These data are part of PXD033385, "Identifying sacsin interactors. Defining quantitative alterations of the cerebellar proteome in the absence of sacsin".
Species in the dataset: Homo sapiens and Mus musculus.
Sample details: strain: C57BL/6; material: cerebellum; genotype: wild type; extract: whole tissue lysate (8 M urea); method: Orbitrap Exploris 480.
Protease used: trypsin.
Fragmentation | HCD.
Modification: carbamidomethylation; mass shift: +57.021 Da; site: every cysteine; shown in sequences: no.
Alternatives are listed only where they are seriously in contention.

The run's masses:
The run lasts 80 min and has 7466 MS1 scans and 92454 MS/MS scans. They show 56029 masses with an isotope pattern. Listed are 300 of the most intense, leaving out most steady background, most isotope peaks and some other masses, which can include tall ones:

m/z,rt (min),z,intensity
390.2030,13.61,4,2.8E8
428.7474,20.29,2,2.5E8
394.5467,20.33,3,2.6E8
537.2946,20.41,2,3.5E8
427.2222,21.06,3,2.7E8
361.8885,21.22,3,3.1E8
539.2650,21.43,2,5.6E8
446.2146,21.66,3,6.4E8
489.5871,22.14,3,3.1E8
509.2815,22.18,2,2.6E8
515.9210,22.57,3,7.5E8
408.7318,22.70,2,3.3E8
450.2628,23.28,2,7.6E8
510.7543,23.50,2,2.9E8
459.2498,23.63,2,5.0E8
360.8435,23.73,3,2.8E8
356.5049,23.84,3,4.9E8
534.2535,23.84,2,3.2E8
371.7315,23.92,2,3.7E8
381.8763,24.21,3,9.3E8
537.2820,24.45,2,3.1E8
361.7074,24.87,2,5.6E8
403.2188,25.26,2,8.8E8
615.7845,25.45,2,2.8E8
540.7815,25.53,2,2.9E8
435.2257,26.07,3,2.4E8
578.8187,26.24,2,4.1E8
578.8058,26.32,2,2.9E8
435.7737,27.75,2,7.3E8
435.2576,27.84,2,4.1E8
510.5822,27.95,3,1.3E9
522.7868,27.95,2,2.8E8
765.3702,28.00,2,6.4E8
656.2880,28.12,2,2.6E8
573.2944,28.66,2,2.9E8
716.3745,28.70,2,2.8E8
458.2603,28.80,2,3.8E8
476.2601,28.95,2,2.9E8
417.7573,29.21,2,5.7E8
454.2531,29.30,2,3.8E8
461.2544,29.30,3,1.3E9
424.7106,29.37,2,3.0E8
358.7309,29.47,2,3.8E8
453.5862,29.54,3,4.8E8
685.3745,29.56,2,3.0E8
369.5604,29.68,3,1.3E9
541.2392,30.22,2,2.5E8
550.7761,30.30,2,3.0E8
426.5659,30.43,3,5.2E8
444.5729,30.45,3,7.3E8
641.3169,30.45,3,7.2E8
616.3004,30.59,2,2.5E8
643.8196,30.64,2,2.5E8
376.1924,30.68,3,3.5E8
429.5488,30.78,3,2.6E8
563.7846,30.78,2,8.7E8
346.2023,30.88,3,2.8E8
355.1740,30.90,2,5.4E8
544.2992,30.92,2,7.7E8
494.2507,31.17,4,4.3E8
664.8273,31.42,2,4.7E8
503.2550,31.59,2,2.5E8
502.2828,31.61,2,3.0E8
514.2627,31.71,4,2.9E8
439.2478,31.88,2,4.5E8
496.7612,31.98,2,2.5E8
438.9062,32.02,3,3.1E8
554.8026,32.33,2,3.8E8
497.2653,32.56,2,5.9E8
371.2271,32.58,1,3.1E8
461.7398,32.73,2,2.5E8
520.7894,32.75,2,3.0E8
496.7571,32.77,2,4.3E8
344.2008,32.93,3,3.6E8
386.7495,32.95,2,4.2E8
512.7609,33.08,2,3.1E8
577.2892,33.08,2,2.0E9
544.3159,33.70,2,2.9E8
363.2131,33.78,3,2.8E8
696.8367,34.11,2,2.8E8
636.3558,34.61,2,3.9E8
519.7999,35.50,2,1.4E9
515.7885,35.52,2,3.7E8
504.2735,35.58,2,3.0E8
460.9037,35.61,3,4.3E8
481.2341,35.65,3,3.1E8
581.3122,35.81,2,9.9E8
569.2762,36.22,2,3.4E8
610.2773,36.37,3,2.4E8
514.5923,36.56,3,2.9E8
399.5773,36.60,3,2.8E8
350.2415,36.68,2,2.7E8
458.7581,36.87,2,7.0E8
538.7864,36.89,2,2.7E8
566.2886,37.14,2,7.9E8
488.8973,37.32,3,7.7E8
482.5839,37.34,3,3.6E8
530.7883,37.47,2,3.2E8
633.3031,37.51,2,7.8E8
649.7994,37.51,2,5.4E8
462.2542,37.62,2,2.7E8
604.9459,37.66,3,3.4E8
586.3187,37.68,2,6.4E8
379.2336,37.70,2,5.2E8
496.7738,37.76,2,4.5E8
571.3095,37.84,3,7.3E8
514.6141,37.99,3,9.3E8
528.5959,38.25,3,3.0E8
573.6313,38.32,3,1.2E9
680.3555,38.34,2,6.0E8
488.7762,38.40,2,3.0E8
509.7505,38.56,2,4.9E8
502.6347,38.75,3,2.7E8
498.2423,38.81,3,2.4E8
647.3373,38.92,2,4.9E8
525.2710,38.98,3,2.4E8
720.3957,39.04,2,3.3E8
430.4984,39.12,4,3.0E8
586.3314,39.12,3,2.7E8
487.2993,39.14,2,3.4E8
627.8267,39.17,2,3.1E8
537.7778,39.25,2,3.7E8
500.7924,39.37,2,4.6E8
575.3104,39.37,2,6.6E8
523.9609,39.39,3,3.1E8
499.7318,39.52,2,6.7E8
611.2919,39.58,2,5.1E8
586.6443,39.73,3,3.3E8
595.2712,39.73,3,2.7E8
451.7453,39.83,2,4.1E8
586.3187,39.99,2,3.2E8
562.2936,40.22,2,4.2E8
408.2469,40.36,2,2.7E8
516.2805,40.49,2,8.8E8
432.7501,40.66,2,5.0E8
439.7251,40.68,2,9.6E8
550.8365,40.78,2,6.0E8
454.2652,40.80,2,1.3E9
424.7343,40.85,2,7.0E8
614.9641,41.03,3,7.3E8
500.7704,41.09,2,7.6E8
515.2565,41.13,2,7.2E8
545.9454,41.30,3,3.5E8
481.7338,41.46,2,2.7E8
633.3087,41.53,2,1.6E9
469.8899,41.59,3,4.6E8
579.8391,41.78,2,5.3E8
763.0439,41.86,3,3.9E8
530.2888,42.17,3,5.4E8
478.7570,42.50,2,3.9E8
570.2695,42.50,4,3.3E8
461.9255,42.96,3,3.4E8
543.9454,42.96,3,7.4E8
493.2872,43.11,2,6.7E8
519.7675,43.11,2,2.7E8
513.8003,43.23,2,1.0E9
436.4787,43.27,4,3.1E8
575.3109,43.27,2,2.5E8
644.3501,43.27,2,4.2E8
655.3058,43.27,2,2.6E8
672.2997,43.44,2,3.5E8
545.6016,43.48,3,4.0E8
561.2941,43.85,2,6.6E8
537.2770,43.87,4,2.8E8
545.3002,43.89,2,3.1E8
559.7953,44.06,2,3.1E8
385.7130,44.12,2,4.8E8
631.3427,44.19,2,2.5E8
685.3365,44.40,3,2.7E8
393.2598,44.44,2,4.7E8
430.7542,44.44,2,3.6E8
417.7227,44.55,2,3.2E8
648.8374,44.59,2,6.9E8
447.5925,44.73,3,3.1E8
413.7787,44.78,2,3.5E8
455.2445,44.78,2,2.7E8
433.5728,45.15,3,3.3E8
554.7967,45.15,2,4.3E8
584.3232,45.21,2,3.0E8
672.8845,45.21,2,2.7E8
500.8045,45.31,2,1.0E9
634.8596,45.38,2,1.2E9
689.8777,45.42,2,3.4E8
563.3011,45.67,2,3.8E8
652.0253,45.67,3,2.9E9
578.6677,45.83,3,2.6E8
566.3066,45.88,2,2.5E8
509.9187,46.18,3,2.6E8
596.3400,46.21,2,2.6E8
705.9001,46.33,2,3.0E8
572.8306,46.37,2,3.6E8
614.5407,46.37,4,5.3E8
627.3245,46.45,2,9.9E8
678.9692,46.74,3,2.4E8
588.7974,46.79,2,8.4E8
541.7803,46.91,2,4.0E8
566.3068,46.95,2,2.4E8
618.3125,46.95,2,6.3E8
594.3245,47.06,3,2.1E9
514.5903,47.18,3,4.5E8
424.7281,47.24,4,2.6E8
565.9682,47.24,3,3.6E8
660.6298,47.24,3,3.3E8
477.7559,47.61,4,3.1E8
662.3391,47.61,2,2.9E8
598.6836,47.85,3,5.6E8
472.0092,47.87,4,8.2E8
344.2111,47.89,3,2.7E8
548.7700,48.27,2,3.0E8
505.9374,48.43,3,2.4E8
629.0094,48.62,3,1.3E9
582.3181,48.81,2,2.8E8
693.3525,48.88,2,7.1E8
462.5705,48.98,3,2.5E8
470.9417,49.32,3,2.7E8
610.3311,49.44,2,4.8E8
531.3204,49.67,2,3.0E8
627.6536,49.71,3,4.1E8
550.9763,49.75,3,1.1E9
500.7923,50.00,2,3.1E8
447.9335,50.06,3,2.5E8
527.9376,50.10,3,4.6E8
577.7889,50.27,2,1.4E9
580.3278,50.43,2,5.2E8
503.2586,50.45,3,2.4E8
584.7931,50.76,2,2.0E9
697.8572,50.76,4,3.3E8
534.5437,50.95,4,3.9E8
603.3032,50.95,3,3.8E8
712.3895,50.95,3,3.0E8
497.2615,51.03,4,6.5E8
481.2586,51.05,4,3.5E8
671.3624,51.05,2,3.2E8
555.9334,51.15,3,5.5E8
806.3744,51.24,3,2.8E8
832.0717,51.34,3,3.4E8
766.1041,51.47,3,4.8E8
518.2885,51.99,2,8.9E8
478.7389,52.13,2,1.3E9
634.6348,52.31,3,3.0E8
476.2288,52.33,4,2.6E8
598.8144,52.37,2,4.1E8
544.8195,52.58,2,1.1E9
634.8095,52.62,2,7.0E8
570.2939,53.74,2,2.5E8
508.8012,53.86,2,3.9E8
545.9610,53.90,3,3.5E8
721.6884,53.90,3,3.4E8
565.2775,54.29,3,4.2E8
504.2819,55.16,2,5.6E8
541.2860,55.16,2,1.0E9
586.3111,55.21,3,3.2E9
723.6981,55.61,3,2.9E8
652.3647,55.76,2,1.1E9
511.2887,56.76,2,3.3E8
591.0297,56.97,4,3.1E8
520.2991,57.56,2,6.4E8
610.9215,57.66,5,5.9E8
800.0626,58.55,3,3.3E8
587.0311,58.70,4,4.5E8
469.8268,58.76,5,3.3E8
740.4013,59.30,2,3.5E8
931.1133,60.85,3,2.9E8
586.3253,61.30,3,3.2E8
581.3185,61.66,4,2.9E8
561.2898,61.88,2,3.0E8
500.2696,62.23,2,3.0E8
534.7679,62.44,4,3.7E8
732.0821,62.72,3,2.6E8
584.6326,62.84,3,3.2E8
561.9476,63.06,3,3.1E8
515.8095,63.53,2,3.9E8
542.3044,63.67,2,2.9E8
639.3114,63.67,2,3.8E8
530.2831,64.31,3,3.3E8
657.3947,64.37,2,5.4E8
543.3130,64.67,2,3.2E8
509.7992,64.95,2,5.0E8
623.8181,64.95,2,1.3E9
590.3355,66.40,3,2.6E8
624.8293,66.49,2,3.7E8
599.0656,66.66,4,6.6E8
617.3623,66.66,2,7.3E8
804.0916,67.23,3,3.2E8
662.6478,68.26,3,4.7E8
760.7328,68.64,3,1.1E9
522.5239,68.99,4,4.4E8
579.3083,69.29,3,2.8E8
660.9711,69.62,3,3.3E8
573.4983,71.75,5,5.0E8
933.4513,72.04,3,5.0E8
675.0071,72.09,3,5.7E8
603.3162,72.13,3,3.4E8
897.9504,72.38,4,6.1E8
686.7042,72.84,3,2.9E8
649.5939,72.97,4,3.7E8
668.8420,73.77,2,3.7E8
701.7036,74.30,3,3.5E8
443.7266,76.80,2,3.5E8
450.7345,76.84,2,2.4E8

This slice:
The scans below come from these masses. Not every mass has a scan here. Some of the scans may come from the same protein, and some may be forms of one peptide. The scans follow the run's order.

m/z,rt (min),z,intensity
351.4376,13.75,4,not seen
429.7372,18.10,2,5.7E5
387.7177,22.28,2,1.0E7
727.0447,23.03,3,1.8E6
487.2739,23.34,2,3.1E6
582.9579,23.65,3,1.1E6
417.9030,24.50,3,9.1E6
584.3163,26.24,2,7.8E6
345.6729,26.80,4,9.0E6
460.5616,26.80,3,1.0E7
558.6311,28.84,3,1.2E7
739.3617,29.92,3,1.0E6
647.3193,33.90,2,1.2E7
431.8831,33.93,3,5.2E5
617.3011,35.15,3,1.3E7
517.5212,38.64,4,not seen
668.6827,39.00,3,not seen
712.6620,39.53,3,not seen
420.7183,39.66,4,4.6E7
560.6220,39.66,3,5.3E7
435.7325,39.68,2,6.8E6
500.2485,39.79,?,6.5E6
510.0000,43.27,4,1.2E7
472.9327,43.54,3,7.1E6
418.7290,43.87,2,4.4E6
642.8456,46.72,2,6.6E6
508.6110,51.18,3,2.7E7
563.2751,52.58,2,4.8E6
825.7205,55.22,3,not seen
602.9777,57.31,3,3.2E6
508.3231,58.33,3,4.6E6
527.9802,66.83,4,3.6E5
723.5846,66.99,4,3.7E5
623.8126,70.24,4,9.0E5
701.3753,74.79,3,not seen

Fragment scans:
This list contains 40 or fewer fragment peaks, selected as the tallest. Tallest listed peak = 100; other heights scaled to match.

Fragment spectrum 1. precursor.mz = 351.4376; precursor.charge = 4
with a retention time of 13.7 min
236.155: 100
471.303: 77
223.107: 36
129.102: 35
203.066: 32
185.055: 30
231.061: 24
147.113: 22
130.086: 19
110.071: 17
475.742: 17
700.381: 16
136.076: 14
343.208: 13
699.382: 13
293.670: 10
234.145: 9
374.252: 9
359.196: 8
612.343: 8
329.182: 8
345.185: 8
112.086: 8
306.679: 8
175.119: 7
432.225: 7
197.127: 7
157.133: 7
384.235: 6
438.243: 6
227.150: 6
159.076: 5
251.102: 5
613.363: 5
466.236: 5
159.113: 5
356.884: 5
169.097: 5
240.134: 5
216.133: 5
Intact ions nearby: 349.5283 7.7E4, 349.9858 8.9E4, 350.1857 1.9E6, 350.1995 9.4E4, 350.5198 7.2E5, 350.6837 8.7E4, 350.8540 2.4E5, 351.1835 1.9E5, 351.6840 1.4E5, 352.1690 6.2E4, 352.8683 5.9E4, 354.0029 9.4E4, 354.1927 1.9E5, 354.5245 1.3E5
Labelled peaks:
- 147.113: y1 +K
- 471.303: y4 +APR
- 236.155: y4 2+
- 293.670: y5 2+ +D
- 329.182: y6 2+ +A
- 216.133: b2 +KS
- 129.102: y1-H2O
- 130.086: y1-NH3
- 112.086: Imm-R-NH3
Candidate sequences:
#1 KSDAGISSADAPRK (prob. 90%)

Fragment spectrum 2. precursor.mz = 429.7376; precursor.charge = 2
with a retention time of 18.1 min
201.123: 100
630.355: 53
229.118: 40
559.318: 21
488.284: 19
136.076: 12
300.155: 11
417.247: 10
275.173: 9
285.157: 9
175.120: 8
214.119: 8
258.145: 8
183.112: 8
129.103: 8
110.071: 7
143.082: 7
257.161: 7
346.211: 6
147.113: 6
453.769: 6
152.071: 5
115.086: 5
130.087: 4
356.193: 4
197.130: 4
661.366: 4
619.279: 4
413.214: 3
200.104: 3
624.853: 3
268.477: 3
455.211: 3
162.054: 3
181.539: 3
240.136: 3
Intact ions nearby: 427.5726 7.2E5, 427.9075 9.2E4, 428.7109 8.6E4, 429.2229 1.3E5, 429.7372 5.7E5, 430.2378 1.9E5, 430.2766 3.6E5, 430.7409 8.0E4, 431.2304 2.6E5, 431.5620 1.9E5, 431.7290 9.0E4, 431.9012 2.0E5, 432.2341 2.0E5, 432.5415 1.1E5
Labelled peaks:
- 147.113: y1 +K
- 275.173: y2 +Q
- 346.211: y3 +A
- 417.247: y4 +A
- 488.284: y5 +A
- 559.318: y6 +A
- 630.355: y7 +A
- 229.118: b2 +DL
- 300.155: b3 +A
- 129.103: y1-H2O
- 130.087: y1-NH3
- 257.161: y2-H2O
- 258.145: y2-NH3
- 201.123: a2
- 115.086: AA-CO internal
- 143.082: AA internal
- 200.104: AQ internal
- 214.119: AAA internal
- 285.157: AAAA internal
Candidate sequences:
#1 DLAAAAAQK (prob. 99%)

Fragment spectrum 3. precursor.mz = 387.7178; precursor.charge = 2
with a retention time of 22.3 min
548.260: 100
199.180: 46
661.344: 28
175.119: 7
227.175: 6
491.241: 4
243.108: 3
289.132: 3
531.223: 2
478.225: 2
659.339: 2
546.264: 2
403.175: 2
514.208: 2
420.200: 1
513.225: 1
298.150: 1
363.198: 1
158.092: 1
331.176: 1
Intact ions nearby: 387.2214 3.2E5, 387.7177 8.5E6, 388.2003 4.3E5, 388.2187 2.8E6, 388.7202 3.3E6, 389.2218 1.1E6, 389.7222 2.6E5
Labelled peaks:
- 175.119: y1 +R
- 420.200: y3 +NM
- 491.241: y4 +A
- 548.260: y5 +G
- 661.344: y6 +I
- 331.176: y6 2+
- 227.175: b2 +II
- 158.092: y1-NH3
- 289.132: y2-NH3
- 403.175: y3-NH3
- 199.180: a2
- 243.108: GAN internal
Candidate sequences:
#1 IIGANMR (prob. 99%)

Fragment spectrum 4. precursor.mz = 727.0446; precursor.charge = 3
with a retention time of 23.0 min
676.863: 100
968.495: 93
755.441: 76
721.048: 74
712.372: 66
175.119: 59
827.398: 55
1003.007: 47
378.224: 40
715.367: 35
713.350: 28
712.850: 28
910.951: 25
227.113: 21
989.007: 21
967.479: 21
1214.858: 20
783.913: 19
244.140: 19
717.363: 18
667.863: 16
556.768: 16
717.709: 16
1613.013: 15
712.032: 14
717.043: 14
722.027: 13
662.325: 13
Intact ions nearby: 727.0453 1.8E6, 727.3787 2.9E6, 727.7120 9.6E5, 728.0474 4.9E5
Labelled peaks:
- 175.119: y1 +R
- 755.441: y7
- 378.224: y7 2+
- 676.863: y13 2+
- 783.913: y15 2+ +VD
- 968.495: y19 2+
- 244.140: b2 +SR
- 712.372: b7
- 827.398: b8 +D
- 556.768: b10 2+ +RE
- 662.325: b13 2+ +GPG
- 712.850: b14 2+ +T
- 910.951: b18 2+
- 967.479: b19 2+ +L
- 1003.007: b20 2+ +A
- 667.863: y13-H2O 2+
- 227.113: b2-NH3
- 721.048: precursor-H2O 3+
- 713.350: b14 2+ isotope
Candidate sequences:
#1 SRGPSQVDREGPGTPPTTLAR (prob. 99%)

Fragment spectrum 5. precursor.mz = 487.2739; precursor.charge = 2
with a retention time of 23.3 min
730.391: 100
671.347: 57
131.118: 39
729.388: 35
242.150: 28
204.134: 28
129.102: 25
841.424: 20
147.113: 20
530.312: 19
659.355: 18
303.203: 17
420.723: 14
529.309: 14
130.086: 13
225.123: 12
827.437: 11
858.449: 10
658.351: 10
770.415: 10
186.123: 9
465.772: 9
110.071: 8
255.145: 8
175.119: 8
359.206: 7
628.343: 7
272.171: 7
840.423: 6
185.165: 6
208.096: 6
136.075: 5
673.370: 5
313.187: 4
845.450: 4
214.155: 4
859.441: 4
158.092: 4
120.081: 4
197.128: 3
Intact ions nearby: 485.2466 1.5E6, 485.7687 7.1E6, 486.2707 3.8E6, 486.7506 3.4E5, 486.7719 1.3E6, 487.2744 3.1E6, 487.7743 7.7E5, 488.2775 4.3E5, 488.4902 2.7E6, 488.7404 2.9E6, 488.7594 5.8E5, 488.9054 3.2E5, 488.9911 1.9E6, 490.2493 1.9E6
Labelled peaks:
- 147.113: y1 +K
- 204.134: y2 +G
- 303.203: y3 +V
- 671.347: b6
- 770.415: b7 +V
- 827.437: b8 +G
- 129.102: y1-H2O
- 130.086: y1-NH3
- 186.123: y2-H2O
Candidate sequences:
#1 (+43.01)-TRLAADVGK (prob. 35%)
#2 something unlisted (prob. 65%)

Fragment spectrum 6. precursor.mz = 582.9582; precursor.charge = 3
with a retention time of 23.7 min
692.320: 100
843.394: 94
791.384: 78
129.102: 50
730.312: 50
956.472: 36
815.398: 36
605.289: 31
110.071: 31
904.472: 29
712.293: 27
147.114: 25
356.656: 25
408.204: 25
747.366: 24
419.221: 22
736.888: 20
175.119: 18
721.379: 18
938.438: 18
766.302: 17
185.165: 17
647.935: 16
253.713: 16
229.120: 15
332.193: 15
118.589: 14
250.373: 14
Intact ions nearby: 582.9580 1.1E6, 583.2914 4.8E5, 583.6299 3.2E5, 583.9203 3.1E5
Labelled peaks:
- 147.114: y1 +K
- 332.193: y4 +GAG
- 419.221: y5 +S
- 605.289: y7 +GE
- 692.320: y8 +S
- 791.384: y9 +V
- 904.472: y10 +I
- 730.312: b6
- 843.394: b7 +I
- 956.472: b8 +I
- 129.102: y1-H2O
- 712.293: b6-H2O
- 356.656: b6-H2O 2+
- 815.398: a7
Candidate sequences:
#1 DERNQSIIVSGESGAGK (prob. 99%)

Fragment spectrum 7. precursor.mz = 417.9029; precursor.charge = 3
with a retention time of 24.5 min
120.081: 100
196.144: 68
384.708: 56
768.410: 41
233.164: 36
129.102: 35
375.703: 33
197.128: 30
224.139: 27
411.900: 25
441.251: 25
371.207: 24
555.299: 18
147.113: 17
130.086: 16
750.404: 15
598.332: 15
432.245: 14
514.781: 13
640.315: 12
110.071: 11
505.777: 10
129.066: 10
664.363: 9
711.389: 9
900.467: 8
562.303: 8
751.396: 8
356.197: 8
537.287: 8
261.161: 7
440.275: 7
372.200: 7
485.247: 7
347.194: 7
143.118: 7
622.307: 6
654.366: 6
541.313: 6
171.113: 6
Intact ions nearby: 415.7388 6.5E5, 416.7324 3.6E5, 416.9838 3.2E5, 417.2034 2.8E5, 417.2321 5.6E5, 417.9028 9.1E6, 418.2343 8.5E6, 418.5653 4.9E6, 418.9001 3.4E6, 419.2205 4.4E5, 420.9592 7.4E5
Labelled peaks: no ion series assigned
Candidate sequences: unidentified

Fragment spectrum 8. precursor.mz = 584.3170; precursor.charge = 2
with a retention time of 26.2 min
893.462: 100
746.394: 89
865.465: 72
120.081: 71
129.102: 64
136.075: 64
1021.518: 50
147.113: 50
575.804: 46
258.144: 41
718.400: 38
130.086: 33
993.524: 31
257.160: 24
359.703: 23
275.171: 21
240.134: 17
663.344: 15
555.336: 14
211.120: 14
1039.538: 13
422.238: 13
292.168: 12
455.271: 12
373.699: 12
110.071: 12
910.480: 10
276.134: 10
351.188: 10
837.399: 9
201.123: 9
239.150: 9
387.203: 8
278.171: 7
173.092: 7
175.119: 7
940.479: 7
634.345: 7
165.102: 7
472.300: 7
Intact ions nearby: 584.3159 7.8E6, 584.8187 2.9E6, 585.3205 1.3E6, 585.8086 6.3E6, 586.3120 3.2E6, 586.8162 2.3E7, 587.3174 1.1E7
Labelled peaks:
- 147.113: y1 +K
- 275.171: y2 +Q
- 422.238: y3 +F
- 940.479: y7
- 455.271: b4
- 292.168: b5 2+ +Q
- 746.394: b6 +Y
- 373.699: b6 2+
- 893.462: b7 +F
- 1021.518: b8 +Q
- 129.102: y1-H2O
- 130.086: y1-NH3
- 257.160: y2-H2O
- 258.144: y2-NH3
- 211.120: b2-NH3
- 718.400: a6
- 865.465: a7
- 993.524: a8
- 575.804: precursor-NH3 2+
- 276.134: FQ internal
- 120.081: Imm-F
- 136.075: Imm-Y
Candidate sequences:
#1 ARLNQYFQK (prob. 99%)

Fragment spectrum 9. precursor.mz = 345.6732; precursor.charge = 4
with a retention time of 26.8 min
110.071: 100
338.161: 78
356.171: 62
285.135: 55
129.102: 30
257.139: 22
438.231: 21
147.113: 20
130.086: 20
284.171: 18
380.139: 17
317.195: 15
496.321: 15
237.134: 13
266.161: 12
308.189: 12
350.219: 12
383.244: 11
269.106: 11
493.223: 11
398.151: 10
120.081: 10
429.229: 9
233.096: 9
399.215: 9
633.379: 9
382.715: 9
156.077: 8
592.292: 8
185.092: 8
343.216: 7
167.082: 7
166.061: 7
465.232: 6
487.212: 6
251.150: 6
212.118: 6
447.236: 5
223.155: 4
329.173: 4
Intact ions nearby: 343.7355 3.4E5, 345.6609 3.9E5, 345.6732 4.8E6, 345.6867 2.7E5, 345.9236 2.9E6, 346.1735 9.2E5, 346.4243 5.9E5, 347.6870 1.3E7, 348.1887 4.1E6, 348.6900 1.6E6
Labelled peaks:
- 147.113: y1 +K
- 284.171: y2 +H
- 383.244: y3 +V
- 496.321: y4 +I
- 633.379: y5 +H
- 317.195: y5 2+
- 382.715: y6 2+ +M
- 447.236: y7 2+ +E
- 285.135: b2 +HF
- 356.171: b3 +A
- 487.212: b4 +M
- 129.102: y1-H2O
- 130.086: y1-NH3
- 266.161: y2-H2O
- 438.231: y7-H2O 2+
- 338.161: b3-H2O
- 257.139: a2
- 223.155: HI-CO internal
- 237.134: VH internal
- 251.150: HI internal
- 269.106: MH internal
- 350.219: HIV internal
- 380.139: EMH-H2O internal
- 398.151: EMH internal
- 110.071: Imm-H
- 120.081: Imm-F
Candidate sequences:
#1 HFAMEMHIVHK (prob. 99%)

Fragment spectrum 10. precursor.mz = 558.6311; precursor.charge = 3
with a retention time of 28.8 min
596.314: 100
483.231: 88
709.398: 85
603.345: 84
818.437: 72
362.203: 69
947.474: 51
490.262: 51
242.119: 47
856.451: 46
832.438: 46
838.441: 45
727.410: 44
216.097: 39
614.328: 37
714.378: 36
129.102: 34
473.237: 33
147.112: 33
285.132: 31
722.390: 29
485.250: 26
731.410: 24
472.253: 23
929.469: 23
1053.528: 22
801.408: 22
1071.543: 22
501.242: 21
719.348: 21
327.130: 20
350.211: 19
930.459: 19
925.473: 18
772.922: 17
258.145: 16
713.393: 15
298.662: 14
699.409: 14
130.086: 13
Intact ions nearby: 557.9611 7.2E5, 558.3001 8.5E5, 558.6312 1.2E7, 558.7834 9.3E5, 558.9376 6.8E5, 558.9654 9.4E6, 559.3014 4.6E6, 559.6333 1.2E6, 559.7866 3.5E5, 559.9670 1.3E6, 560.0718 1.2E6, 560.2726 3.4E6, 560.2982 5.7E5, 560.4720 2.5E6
Labelled peaks:
- 147.112: y1 +K
- 362.203: y3 +SQ
- 490.262: y4 +Q
- 603.345: y5 +L
- 731.410: y6 +Q
- 818.437: y7 +S
- 947.474: y8 +E
- 772.922: y13 2+
- 501.242: b4
- 614.328: b5 +L
- 727.410: b6 +L
- 856.451: b7 +E
- 1071.543: b9 +SQ
- 129.102: y1-H2O
- 130.086: y1-NH3
- 258.145: y2-NH3
- 472.253: y4-H2O
- 473.237: y4-NH3
- 713.393: y6-H2O
- 714.378: y6-NH3
- 801.408: y7-NH3
- 929.469: y8-H2O
- 930.459: y8-NH3
- 327.130: b3-H2O
- 483.231: b4-H2O
- 242.119: b4-H2O 2+
- 596.314: b5-H2O
- 298.662: b5-H2O 2+
- 709.398: b6-H2O
- 838.441: b7-H2O
- 925.473: b8-H2O
- 1053.528: b9-H2O
- 216.097: TN internal
Candidate sequences:
#1 ETNRLLESQLQSQK (prob. 99%)

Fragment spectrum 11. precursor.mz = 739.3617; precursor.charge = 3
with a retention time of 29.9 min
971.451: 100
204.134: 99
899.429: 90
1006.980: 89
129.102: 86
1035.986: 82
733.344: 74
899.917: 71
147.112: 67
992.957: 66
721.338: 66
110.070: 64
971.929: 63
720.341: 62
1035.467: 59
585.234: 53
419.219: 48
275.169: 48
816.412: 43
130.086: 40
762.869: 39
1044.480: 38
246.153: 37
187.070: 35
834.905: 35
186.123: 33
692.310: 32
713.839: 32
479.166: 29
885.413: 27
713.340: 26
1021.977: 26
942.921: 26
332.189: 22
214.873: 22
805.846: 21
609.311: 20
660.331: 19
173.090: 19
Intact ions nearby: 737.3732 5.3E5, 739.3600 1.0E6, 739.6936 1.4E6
Compared with scan 6, the neutral mass is about 469.21 Da heavier. The peaks in common include scan 6's y1, y4, y5 and y8.
Labelled peaks:
- 147.112: y1 +K
- 204.134: y2 +G
- 275.169: y3 +A
- 332.189: y4 +G
- 419.219: y5 +S
- 692.310: y8 +SGE
- 816.412: y16 2+
- 585.234: b5
- 713.340: b12 2+
- 762.869: b13 2+ +V
- 834.905: b15 2+ +SG
- 899.429: b16 2+ +E
- 942.921: b17 2+ +S
- 971.451: b18 2+ +G
- 1006.980: b19 2+ +A
- 1035.467: b20 2+ +G
- 129.102: y1-H2O
- 130.086: y1-NH3
- 186.123: y2-H2O
- 1044.480: y20-NH3 2+
- 733.344: precursor-H2O 3+
- 187.070: GE internal
- 713.839: b12 2+ isotope
Candidate sequences:
#1 (-17.03)-QMARDERNQSIIVSGESGAGK (prob. 90%)

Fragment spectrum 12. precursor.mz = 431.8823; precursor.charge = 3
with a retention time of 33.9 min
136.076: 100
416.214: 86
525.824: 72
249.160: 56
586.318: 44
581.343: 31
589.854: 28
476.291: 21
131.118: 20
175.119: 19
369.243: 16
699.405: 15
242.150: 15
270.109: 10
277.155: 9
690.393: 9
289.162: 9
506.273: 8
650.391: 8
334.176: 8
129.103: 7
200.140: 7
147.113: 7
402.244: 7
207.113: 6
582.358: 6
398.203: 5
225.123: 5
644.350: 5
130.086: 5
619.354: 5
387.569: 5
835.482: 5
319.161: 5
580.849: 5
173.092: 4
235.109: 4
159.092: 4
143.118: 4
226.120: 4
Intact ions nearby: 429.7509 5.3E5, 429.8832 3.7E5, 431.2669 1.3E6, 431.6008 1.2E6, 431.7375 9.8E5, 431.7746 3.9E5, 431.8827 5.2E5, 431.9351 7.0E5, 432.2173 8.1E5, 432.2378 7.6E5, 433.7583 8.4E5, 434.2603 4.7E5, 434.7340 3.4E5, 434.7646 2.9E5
Labelled peaks:
- 175.119: y1 +R
- 289.162: y2 +N
- 402.244: y3 +I
- 644.350: y5 +NQ
- 235.109: b2 +YA
- 207.113: a2
- 136.076: Imm-Y
- 159.092: Imm-W
Candidate sequences:
#1 YASWAANQINR (prob. 99%)
Apparently also in the isolation window: YLGIPGDK, 2+, precursor 431.74. Ions: y1 147.113, b2 277.155, y3 319.161, b3 334.176, y4 416.214, y6 586.318, y7 699.405

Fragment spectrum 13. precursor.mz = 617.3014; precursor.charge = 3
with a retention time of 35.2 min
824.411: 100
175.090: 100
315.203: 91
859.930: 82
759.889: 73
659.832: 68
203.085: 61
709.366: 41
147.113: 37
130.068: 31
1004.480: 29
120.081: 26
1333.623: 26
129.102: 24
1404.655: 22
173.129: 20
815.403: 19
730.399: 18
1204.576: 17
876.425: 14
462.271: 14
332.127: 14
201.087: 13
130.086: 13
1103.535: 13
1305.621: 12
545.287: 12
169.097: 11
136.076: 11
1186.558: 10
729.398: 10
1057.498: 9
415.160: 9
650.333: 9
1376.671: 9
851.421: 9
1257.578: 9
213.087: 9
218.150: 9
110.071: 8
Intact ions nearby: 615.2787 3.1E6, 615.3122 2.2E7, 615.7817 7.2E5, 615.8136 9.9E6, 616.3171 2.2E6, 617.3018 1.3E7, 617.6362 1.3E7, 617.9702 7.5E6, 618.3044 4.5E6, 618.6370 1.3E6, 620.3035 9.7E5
Labelled peaks:
- 147.113: y1 +K
- 218.150: y2 +A
- 315.203: y3 +P
- 462.271: y4 +F
- 650.333: y6 +GM
- 876.425: y8 +PE
- 1004.480: y9 +Q
- 659.832: y12 2+ +SAR
- 709.366: y13 2+ +V
- 759.889: y14 2+ +T
- 824.411: y15 2+ +E
- 859.930: y16 2+ +A
- 203.085: b2 +MA
- 332.127: b3 +E
- 1257.578: b12
- 129.102: y1-H2O
- 130.086: y1-NH3
- 815.403: y15-H2O 2+
- 851.421: y16-NH3 2+
- 415.160: b4-H2O
- 175.090: a2
- 169.097: PA internal
- 201.087: AE internal
- 120.081: Imm-F
Candidate sequences:
#1 MAETVSARQPEGMFPAK (prob. 99%)

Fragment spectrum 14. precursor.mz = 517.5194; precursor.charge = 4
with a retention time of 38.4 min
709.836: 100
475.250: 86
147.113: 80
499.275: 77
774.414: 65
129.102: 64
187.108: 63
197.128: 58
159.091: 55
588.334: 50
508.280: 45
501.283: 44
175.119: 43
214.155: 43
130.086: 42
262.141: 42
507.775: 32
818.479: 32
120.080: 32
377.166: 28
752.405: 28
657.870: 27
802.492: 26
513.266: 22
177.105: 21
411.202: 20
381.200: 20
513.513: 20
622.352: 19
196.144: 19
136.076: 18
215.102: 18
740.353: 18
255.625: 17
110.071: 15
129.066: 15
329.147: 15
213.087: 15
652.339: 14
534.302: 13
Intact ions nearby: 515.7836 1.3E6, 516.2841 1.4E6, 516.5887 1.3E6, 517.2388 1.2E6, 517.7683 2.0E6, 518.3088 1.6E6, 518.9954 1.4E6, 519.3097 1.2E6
Labelled peaks:
- 147.113: y1 +K
- 622.352: y11 2+
- 657.870: y12 2+ +A
- 381.200: b3 +RSH
- 255.625: b4 2+ +E
- 377.166: b6 2+ +NE
- 740.353: b13 2+
- 129.102: y1-H2O
- 130.086: y1-NH3
- 513.266: precursor-NH3 4+
- 110.071: Imm-H
- 513.513: precursor-NH3 4+ isotope
Candidate sequences:
#1 RSHENEAEALRGEIQSLK (prob. 90%)

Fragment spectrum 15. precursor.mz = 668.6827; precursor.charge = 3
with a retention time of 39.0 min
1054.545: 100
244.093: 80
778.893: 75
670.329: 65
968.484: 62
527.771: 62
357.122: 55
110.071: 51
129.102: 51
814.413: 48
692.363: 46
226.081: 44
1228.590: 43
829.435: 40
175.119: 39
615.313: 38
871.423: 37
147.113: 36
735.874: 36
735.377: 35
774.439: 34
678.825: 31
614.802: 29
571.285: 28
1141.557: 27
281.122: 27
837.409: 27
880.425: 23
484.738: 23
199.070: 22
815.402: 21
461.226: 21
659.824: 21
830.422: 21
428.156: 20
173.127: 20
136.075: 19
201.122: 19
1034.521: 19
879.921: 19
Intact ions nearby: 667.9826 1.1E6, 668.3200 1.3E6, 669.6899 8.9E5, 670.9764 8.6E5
Labelled peaks:
- 175.119: y1 +R
- 871.423: y6
- 968.484: y7 +P
- 484.738: y7 2+
- 837.409: y13 2+
- 615.313: y15 3+ +AV
- 461.226: b9 2+
- 1034.521: b10 +L
- 110.071: Imm-H
- 136.075: Imm-Y
Candidate sequences:
#1 SAAVHRDPSLPYLEQYR at M+2 (prob. 65%)
#2 something unlisted (prob. 35%)

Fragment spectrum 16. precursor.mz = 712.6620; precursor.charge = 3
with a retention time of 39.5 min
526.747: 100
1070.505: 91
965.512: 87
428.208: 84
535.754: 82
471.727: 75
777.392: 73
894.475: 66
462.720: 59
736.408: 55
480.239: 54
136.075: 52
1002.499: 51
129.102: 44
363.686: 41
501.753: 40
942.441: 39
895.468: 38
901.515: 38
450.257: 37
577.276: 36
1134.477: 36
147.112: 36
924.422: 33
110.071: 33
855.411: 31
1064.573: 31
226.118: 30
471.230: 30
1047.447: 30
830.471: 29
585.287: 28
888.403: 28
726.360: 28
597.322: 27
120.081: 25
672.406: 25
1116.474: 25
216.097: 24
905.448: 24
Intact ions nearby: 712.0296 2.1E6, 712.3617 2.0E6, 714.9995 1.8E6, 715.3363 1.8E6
Labelled peaks:
- 577.276: y4
- 777.392: y6 +SL
- 905.448: y7 +Q
- 1002.499: y8 +P
- 501.753: y8 2+
- 1047.447: b11
- 1134.477: b12 +S
- 888.403: b18 2+
- 1116.474: b12-H2O
- 110.071: Imm-H
- 136.075: Imm-Y
Candidate sequences:
#1 SSYSSQHGGGVSPQSLSEWR (prob. 90%)

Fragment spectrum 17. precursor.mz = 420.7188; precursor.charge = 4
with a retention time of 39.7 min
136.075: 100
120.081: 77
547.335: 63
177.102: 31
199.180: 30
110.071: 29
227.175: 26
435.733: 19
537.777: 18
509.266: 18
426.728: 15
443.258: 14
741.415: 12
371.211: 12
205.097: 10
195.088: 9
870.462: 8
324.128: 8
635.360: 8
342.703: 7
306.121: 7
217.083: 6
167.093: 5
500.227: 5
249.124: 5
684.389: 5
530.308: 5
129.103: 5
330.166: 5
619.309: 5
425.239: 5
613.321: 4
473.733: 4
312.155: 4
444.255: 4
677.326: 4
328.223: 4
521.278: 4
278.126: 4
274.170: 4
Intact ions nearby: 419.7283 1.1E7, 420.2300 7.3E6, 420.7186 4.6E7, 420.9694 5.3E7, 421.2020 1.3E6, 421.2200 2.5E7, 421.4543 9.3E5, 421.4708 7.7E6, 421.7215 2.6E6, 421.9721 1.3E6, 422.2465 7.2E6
Labelled peaks:
- 547.335: y4
- 274.170: y4 2+
- 684.389: y5 +H
- 342.703: y5 2+
- 741.415: y6 +G
- 371.211: y6 2+
- 870.462: y7 +E
- 435.733: y7 2+
- 509.266: y8 2+ +F
- 537.777: y9 2+ +G
- 619.309: y10 2+ +Y
- 227.175: b2 +IL
- 328.223: b3 +T
- 129.103: y1-H2O
- 530.308: y4-NH3
- 426.728: y7-H2O 2+
- 425.239: b4-H2O
- 199.180: a2
- 167.093: GH-CO internal
- 177.102: GF-CO internal
- 195.088: GH internal
- 205.097: GF internal
- 217.083: TD internal
- 306.121: EGH-H2O internal
- 312.155: LTD-H2O internal
- 324.128: EGH internal
- 330.166: LTD internal
- 110.071: Imm-H
- 120.081: Imm-F
- 136.075: Imm-Y
Candidate sequences:
#1 ILTDYGFEGHPFRK (prob. 99%)

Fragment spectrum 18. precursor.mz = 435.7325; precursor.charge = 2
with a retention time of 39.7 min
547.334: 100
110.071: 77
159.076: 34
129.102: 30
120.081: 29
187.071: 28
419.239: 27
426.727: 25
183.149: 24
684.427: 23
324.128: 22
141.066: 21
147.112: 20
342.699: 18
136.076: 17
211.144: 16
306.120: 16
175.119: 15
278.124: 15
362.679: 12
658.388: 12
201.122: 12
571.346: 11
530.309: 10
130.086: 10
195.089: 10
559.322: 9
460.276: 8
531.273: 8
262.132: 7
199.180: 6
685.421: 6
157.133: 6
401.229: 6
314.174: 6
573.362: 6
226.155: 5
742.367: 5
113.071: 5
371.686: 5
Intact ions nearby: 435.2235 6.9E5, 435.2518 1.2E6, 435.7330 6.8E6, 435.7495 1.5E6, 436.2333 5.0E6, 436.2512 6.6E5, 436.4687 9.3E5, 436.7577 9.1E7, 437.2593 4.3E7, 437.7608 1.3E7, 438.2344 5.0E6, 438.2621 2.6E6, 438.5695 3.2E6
Labelled peaks:
- 147.112: y1 +K
- 547.334: y4 +PFR
- 342.699: y5 2+ +H
- 187.071: b2 +EG
- 324.128: b3 +H
- 362.679: b6 2+ +PFR
- 129.102: y1-H2O
- 130.086: y1-NH3
- 530.309: y4-NH3
- 306.120: b3-H2O
- 159.076: a2
- 426.727: precursor-H2O 2+
- 195.089: GH internal
- 401.229: PFR internal
- 110.071: Imm-H
- 120.081: Imm-F
Candidate sequences:
#1 EGHPFRK (prob. 70%)
#2 something unlisted (prob. 30%)

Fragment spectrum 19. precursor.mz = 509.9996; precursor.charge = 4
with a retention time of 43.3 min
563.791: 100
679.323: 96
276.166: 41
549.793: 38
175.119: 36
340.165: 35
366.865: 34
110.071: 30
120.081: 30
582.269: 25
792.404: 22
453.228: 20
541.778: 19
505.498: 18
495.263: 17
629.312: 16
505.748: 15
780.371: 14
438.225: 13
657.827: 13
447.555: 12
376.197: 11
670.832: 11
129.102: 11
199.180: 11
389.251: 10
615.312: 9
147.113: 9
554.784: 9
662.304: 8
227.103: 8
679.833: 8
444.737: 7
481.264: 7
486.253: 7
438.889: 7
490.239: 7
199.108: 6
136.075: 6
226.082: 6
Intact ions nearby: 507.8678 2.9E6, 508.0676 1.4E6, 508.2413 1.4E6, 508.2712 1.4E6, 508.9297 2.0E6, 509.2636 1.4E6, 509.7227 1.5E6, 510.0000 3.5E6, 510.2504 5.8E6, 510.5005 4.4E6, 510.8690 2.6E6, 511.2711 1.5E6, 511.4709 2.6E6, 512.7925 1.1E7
Labelled peaks:
- 175.119: y1 +R
- 453.228: y3 +MF
- 582.269: y4 +E
- 679.323: y5 +P
- 340.165: y5 2+
- 780.371: y6 +T
- 490.239: b4
- 444.737: b7 2+ +RLE
- 495.263: b8 2+ +T
- 563.791: b9 2+ +H
- 376.197: b9 3+
- 629.312: b10 2+ +M
- 679.833: b11 2+ +T
- 486.253: b8-H2O 2+
- 554.784: b9-H2O 2+
- 670.832: b11-H2O 2+
- 505.498: precursor-H2O 4+
- 505.748: precursor-NH3 4+
- 199.108: TP internal
- 227.103: PE internal
- 110.071: Imm-H
- 120.081: Imm-F
Candidate sequences:
#1 ARFDRLETHMTPEMFR (prob. 99%)

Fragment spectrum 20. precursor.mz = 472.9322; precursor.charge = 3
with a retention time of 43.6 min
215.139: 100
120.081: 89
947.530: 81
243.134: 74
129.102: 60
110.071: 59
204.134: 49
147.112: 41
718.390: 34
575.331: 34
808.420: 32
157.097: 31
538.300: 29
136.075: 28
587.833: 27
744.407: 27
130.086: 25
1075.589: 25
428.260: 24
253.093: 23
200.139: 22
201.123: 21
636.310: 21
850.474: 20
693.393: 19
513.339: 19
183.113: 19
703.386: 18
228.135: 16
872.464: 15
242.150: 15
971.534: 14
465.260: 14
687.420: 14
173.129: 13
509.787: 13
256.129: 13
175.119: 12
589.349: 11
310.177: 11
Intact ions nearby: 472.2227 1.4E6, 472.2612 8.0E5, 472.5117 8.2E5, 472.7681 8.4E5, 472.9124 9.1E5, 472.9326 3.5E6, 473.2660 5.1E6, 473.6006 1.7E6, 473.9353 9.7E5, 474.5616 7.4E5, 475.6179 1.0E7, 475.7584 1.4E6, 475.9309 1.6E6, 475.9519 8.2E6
Labelled peaks:
- 147.112: y1 +K
- 204.134: y2 +G
- 687.420: y6
- 850.474: y7 +Y
- 947.530: y8 +P
- 509.787: y9 2+ +A
- 1075.589: y10 +G
- 538.300: y10 2+
- 587.833: y11 2+ +V
- 243.134: b2 +LE
- 129.102: y1-H2O
- 130.086: y1-NH3
- 465.260: y8-H2O 2+
- 215.139: a2
- 157.097: VG internal
- 228.135: VGA internal
- 744.407: PYLRVD internal
- 136.075: Imm-Y
Candidate sequences:
#1 LEVGAPYLRVDGK (prob. 99%)

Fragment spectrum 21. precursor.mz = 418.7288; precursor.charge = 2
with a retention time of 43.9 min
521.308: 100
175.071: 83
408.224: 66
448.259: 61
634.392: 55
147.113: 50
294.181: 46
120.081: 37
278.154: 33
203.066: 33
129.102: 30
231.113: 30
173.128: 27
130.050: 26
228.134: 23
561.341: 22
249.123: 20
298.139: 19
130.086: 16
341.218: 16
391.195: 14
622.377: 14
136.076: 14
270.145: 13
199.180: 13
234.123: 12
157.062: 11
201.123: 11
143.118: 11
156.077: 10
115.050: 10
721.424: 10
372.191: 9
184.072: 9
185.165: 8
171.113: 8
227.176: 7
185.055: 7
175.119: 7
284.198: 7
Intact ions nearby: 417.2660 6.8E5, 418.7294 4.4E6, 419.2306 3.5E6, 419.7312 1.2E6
Labelled peaks:
- 147.113: y1 +K
- 294.181: y2 +F
- 408.224: y3 +N
- 521.308: y4 +I
- 634.392: y5 +L
- 721.424: y6 +S
- 203.066: b2 +DS
- 129.102: y1-H2O
- 130.086: y1-NH3
- 391.195: y3-NH3
- 185.055: b2-H2O
- 298.139: b3-H2O
- 175.071: a2
- 173.128: SL-CO internal
- 199.180: LI-CO internal
- 201.123: SL internal
- 227.176: LI internal
- 228.134: IN internal
- 341.218: LIN internal
- 120.081: Imm-F
Candidate sequences:
#1 DSLINFK (prob. 99%)

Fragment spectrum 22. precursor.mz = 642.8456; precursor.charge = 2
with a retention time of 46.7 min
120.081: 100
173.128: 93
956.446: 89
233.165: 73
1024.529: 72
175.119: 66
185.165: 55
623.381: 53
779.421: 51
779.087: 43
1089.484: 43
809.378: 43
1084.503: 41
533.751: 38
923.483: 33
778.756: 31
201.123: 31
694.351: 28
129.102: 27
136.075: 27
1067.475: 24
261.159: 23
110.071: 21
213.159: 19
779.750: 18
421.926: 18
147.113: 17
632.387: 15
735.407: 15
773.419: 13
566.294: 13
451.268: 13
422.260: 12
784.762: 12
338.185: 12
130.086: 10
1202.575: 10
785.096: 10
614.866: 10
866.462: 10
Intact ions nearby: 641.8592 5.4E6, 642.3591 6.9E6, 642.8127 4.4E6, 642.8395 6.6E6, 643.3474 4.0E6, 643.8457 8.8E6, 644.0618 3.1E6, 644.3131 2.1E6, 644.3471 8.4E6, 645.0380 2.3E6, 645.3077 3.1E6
Labelled peaks:
- 147.113: y1 +K
- 779.421: y6
- 866.462: y7 +S
- 923.483: y8 +G
- 1024.529: y9 +T
- 261.159: b2 +FL
- 129.102: y1-H2O
- 130.086: y1-NH3
- 233.165: a2
- 120.081: Imm-F
- 136.075: Imm-Y
Candidate sequences:
#1 FLTGSYQVLEK (prob. 99%)
Apparently also in the isolation window: SLQFDQDIYR, 2+, precursor 642.81. Ions: y1 175.119, b2 201.123, y3 451.268, y4 566.294, y5 694.351, y6 809.378, y7 956.446, y8 1084.503

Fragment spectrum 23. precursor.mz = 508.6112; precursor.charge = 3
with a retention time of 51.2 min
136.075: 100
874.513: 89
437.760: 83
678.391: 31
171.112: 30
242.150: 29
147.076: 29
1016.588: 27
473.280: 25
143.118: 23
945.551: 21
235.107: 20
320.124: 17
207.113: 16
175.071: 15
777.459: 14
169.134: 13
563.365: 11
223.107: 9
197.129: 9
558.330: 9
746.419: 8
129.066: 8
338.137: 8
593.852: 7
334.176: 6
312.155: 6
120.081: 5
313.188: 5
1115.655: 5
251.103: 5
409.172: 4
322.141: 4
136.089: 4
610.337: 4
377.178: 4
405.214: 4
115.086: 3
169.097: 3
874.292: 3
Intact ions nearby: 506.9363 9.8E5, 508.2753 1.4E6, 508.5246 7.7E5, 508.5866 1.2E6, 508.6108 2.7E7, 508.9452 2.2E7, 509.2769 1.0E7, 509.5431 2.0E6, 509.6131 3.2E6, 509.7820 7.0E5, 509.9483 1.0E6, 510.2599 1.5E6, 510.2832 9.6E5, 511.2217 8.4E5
Labelled peaks:
- 563.365: y4
- 678.391: y5 +D
- 777.459: y6 +V
- 874.513: y7 +P
- 437.760: y7 2+
- 945.551: y8 +A
- 473.280: y8 2+
- 1016.588: y9 +A
- 1115.655: y10 +V
- 558.330: y10 2+
- 593.852: y11 2+ +A
- 175.071: b2 +SS
- 338.137: b3 +Y
- 409.172: b4 +A
- 320.124: b3-H2O
- 147.076: a2
- 143.118: AV-CO internal
- 169.097: AP internal
- 169.134: PV-CO internal
- 171.112: AV internal
- 197.129: PV internal
- 207.113: YA-CO internal
- 223.107: SY-CO internal
- 235.107: YA internal
- 242.150: AVA internal
- 251.103: SY internal
- 312.155: PVD internal
- 313.188: AVAA internal
- 322.141: SYA internal
- 334.176: YAV internal
- 405.214: YAVA internal
- 120.081: Imm-F
- 136.075: Imm-Y
Candidate sequences:
#1 SSYAVAAPVDFLRK (prob. 99%)

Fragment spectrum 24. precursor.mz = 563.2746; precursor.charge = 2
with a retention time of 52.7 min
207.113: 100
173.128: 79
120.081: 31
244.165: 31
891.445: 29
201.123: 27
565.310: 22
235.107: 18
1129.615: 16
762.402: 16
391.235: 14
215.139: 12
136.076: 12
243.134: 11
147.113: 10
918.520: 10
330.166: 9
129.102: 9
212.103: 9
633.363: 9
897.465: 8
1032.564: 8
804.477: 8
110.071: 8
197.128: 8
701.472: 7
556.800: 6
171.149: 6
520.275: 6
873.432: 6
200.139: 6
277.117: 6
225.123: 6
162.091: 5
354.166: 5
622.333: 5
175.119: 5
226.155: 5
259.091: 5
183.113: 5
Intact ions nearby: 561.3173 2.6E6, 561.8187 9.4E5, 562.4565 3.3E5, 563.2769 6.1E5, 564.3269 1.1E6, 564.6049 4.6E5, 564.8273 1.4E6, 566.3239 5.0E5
Labelled peaks:
- 147.113: y1 +K
- 244.165: y2 +P
- 391.235: y3 +F
- 520.275: y4 +E
- 633.363: y5 +L
- 762.402: y6 +E
- 891.445: y7 +E
- 235.107: b2 +SF
- 129.102: y1-H2O
- 226.155: y2-H2O
- 873.432: y7-H2O
- 207.113: a2
- 215.139: EL-CO internal
- 225.123: EL-H2O internal
- 243.134: EL internal
- 259.091: EE internal
- 277.117: FE internal
- 120.081: Imm-F
Candidate sequences:
#1 SFEELEFPK (prob. 99%)

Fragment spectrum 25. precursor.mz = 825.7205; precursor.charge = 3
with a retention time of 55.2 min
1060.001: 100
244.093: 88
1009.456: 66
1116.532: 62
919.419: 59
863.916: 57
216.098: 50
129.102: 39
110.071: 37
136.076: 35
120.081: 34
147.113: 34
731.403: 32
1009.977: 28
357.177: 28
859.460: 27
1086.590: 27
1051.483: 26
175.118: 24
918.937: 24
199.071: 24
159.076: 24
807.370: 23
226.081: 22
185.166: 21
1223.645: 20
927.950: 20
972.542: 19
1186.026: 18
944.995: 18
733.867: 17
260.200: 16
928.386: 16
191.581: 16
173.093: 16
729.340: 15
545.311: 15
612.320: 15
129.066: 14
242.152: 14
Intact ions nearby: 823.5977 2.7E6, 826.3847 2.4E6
Labelled peaks:
- 175.118: y1 +R
- 545.311: y4 +LQE
- 731.403: y6 +SV
- 859.460: y7 +Q
- 972.542: y8 +L
- 1086.590: y9 +N
- 1223.645: y10 +H
- 612.320: y10 2+
- 733.867: y12 2+ +QD
- 863.916: y14 2+ +ME
- 927.950: y15 2+ +Q
- 1009.456: y16 2+ +Y
- 1060.001: y17 2+ +T
- 1116.532: y18 2+ +L
- 244.093: b2 +NE
- 357.177: b3 +L
- 918.937: y15-H2O 2+
- 919.419: y15-NH3 2+
- 1051.483: y17-NH3 2+
- 226.081: b2-H2O
- 216.098: a2
- 110.071: Imm-H
- 136.076: Imm-Y
Candidate sequences:
#1 NELTYQMEQDHNLQSVLQER (prob. 99%)

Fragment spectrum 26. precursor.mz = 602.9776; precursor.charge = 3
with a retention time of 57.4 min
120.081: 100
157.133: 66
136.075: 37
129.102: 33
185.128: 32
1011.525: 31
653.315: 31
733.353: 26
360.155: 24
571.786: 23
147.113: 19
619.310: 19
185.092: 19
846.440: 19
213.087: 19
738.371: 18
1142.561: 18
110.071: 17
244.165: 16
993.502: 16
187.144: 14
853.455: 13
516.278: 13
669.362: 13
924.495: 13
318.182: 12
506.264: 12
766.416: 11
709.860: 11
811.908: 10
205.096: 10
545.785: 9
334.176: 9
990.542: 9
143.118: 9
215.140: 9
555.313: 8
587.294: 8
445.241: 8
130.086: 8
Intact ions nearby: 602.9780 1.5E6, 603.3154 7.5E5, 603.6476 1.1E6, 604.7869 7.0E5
Labelled peaks:
- 147.113: y1 +K
- 244.165: y2 +P
- 445.241: y4 +SN
- 516.278: y5 +A
- 766.416: y7 +HI
- 853.455: y8 +S
- 924.495: y9 +A
- 1011.525: y10 +S
- 506.264: y10 2+
- 1142.561: y11 +M
- 571.786: y11 2+
- 653.315: y12 2+ +Y
- 709.860: y13 2+ +L
- 738.371: y14 2+ +G
- 811.908: y15 2+ +F
- 185.128: b2 +AL
- 129.102: y1-H2O
- 130.086: y1-NH3
- 993.502: y10-H2O
- 157.133: a2
- 205.096: FG internal
- 318.182: LFG internal
- 334.176: GLY internal
- 110.071: Imm-H
- 120.081: Imm-F
- 136.075: Imm-Y
Candidate sequences:
#1 ALFGLYMSASHIASNPK (prob. 99%)
Apparently also in the isolation window: DPFLNPDLM(+15.99)K, 2+, precursor 603.30. Ions: b2 213.087, b3 360.155, y5 619.310, y6 733.353, y7 846.440

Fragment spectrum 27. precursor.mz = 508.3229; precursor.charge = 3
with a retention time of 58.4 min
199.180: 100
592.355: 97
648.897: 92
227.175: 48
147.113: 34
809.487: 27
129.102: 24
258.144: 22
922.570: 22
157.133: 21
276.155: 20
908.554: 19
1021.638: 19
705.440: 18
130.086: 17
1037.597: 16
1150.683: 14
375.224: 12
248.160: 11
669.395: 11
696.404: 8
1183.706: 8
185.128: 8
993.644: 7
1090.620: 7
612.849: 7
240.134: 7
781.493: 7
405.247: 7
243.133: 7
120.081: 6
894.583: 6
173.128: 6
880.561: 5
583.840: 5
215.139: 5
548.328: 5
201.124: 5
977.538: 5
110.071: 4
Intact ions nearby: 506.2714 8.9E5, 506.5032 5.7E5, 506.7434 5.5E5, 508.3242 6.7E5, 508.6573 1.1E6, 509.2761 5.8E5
Labelled peaks:
- 147.113: y1 +K
- 276.155: y2 +E
- 375.224: y3 +V
- 1183.706: y10
- 592.355: y10 2+
- 648.897: y11 2+ +I
- 705.440: y12 2+ +I
- 227.175: b2 +LI
- 129.102: y1-H2O
- 130.086: y1-NH3
- 258.144: y2-H2O
- 583.840: y10-NH3 2+
- 199.180: a2
- 173.128: VT-CO internal
- 201.124: VT internal
- 215.139: TI internal
- 696.404: PLREVT internal
Candidate sequences:
#1 LIIPLREVTIVEK (prob. 99%)

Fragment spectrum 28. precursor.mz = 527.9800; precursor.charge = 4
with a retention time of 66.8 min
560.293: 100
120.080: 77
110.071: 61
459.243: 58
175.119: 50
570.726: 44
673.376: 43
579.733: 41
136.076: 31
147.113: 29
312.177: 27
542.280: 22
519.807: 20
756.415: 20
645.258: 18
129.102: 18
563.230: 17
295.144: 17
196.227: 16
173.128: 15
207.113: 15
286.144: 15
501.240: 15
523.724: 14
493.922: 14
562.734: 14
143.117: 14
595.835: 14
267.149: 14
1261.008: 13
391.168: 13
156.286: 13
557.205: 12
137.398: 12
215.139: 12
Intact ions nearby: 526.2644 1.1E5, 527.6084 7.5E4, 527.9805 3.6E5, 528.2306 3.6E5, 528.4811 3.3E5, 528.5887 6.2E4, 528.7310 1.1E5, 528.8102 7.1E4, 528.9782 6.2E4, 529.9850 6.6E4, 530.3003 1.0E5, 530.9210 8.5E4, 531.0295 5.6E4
Labelled peaks:
- 175.119: y1 +R
- 312.177: y2 +H
- 459.243: y3 +F
- 560.293: y4 +T
- 673.376: y5 +L
- 391.168: b7 2+
- 579.733: b10 2+ +M(+15.99)ET
- 645.258: b11 2+ +M
- 542.280: y4-H2O
- 756.415: y6-CH4SO
- 295.144: b3-H2O
- 570.726: b10-H2O 2+
- 523.724: precursor-NH3 4+
- 215.139: LT internal
- 110.071: Imm-H
- 120.080: Imm-F
Candidate sequences:
#1 PSQMEHAM(+15.99)ETMM(+15.99)LTFHR (prob. 55%)
#2 PSQMEHAM(+15.99)ETM(+15.99)MLTFHR (prob. 25%)
#3 PSQMEHAMETM(+15.99)M(+15.99)LTFHR (prob. 5%)
#4 PSQM(+15.99)EHAMETMM(+15.99)LTFHR (prob. 5%)

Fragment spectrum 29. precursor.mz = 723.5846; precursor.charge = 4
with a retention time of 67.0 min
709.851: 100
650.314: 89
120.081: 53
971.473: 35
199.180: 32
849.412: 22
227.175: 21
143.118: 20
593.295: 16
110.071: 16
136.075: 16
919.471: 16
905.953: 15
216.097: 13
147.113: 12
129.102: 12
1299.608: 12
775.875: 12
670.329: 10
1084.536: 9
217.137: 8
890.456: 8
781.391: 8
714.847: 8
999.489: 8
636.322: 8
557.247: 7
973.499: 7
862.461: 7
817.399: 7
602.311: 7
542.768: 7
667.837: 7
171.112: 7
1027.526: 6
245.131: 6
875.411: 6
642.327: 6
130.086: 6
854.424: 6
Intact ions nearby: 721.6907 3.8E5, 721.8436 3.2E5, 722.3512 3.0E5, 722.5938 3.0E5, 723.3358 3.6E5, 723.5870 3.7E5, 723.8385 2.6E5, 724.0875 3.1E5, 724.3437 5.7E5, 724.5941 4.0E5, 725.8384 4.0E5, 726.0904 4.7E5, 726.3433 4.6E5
Labelled peaks:
- 147.113: y1 +K
- 875.411: y14 2+
- 227.175: b2 +LL
- 129.102: y1-H2O
- 130.086: y1-NH3
- 1299.608: b22-H2O 2+
- 199.180: a2
- 110.071: Imm-H
- 120.081: Imm-F
- 136.075: Imm-Y
Candidate sequences:
#1 LLSFFGYDQAESEVEKYDEN(+0.98)LHEK (prob. 40%)
#2 LLSFFGYDQ(+0.98)AESEVEKYDENLHEK (prob. 15%)
#3 something unlisted (prob. 45%)

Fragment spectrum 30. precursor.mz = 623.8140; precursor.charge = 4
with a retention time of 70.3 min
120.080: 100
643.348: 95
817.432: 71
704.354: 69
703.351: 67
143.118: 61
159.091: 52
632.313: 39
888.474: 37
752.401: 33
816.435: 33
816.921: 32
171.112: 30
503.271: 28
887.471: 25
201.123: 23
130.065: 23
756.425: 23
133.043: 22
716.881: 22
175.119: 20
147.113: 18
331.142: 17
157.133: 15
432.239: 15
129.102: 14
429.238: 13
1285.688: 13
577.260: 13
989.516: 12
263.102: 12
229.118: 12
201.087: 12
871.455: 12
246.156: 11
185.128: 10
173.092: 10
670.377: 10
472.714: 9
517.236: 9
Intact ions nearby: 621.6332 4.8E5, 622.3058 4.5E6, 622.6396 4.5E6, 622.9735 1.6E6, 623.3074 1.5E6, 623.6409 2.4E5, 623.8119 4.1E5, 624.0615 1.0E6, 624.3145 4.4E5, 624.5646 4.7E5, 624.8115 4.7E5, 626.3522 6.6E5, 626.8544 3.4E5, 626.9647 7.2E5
Labelled peaks:
- 147.113: y1 +K
- 670.377: y6
- 1285.688: y11
- 643.348: y11 2+
- 429.238: y11 3+
- 716.881: y12 2+ +F
- 752.401: y13 2+ +A
- 816.921: y14 2+ +E
- 263.102: b2 +FD
- 577.260: b5 +LNS
- 129.102: y1-H2O
- 120.080: Imm-F
- 159.091: Imm-W
Candidate sequences:
#1 FDLNSPWEAFPAYRQPPESLK (prob. 90%)
Apparently also in the isolation window: AVCMLSNTTAIAEAWAR, 3+, precursor 622.31. Ions: b2 171.112, y1 175.119, y2 246.156, b3 331.142, y4 503.271, y5 632.313, y6 703.351, y7 816.435, y8 887.471

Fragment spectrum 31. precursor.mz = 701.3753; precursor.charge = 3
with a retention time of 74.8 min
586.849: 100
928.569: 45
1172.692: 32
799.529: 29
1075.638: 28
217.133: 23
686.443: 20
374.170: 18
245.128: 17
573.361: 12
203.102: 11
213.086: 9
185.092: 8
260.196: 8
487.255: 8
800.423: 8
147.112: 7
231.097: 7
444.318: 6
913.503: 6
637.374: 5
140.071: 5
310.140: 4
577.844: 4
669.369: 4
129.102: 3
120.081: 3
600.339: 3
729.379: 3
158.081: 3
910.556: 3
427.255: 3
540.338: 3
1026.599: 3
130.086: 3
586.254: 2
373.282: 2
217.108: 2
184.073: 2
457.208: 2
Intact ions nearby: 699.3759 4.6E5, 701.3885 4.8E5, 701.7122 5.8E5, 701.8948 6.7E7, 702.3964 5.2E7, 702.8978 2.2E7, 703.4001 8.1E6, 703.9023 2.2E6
Labelled peaks:
- 147.112: y1 +K
- 260.196: y2 +L
- 373.282: y3 +L
- 444.318: y4 +A
- 573.361: y5 +E
- 686.443: y6 +I
- 799.529: y7 +L
- 928.569: y8 +E
- 1075.638: y9 +F
- 1172.692: y10 +P
- 586.849: y10 2+
- 637.374: y11 2+ +T
- 129.102: y1-H2O
- 130.086: y1-NH3
- 910.556: y8-H2O
- 577.844: y10-H2O 2+
- 203.102: ET-CO internal
- 213.086: ET-H2O internal
- 217.133: PF-CO internal
- 231.097: ET internal
- 245.128: PF internal
- 374.170: PFE internal
- 427.255: LIEA internal
- 487.255: PFEL internal
- 600.339: PFELI internal
- 729.379: PFELIE internal
- 120.081: Imm-F
Candidate sequences:
#1 SQLNEKETPFELIEALLK (prob. 90%)

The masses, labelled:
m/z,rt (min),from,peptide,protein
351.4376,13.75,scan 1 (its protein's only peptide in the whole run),KSDAGISSADAPRK,Lingo1 (rests on one peptide)
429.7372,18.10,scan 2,DLAAAAAQK,Gprin1
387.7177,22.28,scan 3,IIGANMR,Myo5a (or a close relative)
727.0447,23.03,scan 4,SRGPSQVDREGPGTPPTTLAR,Pitpnm1
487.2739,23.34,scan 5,(+43.01)-TRLAADVGK (only a guess),"Slc25a4 (or a close relative), if the peptide is right"
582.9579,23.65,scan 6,DERNQSIIVSGESGAGK,Myo5a
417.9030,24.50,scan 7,unknown,-
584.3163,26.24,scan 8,ARLNQYFQK,Dhx9
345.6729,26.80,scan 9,HFAMEMHIVHK,Ca4
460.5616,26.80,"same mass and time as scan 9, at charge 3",HFAMEMHIVHK,Ca4
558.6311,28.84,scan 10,ETNRLLESQLQSQK,Myo5a
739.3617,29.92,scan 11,(-17.03)-QMARDERNQSIIVSGESGAGK,Myo5a
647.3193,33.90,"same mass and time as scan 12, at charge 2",YASWAANQINR,Emc2
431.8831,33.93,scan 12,YASWAANQINR,Emc2
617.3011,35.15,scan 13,MAETVSARQPEGMFPAK,Gprin1
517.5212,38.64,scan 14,RSHENEAEALRGEIQSLK,Myo5a
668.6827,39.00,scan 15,SAAVHRDPSLPYLEQYR at M+2 (uncertain),"Tbc1d9b, if the peptide is right"
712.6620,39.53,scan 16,SSYSSQHGGGVSPQSLSEWR,Pitpnm1
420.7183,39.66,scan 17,ILTDYGFEGHPFRK,Ndufs3
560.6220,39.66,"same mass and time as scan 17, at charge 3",ILTDYGFEGHPFRK,Ndufs3
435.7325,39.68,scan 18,EGHPFRK (uncertain),"Ndufs3, if the peptide is right"
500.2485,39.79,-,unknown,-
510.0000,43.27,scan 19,ARFDRLETHMTPEMFR,Dhx9
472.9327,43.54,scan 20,LEVGAPYLRVDGK,Pcdh1
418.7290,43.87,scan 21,DSLINFK,Tbc1d9b
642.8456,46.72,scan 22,FLTGSYQVLEK,Agap2
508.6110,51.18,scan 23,SSYAVAAPVDFLRK,Pitpnm1
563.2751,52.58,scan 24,SFEELEFPK,Phkb
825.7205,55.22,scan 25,NELTYQMEQDHNLQSVLQER,Dhx9
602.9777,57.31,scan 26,ALFGLYMSASHIASNPK,Emc2
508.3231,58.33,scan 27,LIIPLREVTIVEK,Tbc1d9b (or a close relative)
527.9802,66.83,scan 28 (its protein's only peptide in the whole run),PSQMEHAM(+15.99)ETMM(+15.99)LTFHR (site uncertain),S100a10 (rests on one peptide)
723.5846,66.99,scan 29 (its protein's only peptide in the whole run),LLSFFGYDQAESEVEKYDEN(+0.98)LHEK (only a guess),"VPS13D, if the peptide is right (rests on one peptide)"
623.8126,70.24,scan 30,FDLNSPWEAFPAYRQPPESLK,Ndufs3
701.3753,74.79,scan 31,SQLNEKETPFELIEALLK,Dhx9

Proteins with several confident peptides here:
- Scans 2 and 13: 2 peptides of G protein-regulated inducer of neurite outgrowth 1 (Gprin1, Q3UNH4). These scans cover residues 326-342 and 682-690 of its 932 residues.
- Scans 3, 6, 10, 11 and 14: 5 peptides of Unconventional myosin-Va (Myo5a, Q99104). These scans cover residues 149-169, 234-240 and 1317-1348 of its 1853 residues. 1 of the peptides could also come from a close relative.
- Scans 4, 16 and 23: 3 peptides of Membrane-associated phosphatidylinositol transfer protein 1 (Pitpnm1, O35954). These scans cover residues 315-334, 1189-1202 and 1209-1229 of its 1243 residues.
- Scans 8, 19, 25 and 31: 4 peptides of ATP-dependent RNA helicase A (Dhx9, O70133). These scans cover residues 185-193, 368-387, 627-644 and 782-797 of its 1380 residues.
- Scans 12 and 26: 2 peptides of ER membrane protein complex subunit 2 (Emc2, Q9CRD2). These scans cover residues 228-244 and 256-266 of its 297 residues.
- Scans 17 and 30: 2 peptides of NADH dehydrogenase [ubiquinone] iron-sulfur protein 3, mitochondrial (Ndufs3, Q9DCT2). These scans cover residues 186-199 and 232-252 of its 263 residues. Scan 18 may belong here too.
- Scans 21 and 27: 2 peptides of TBC1 domain family member 9B (Tbc1d9b, Q5SVR0). These scans cover residues 342-354 and 897-903 of its 1263 residues. 1 of the peptides could also come from a close relative. Scan 15 may belong here too.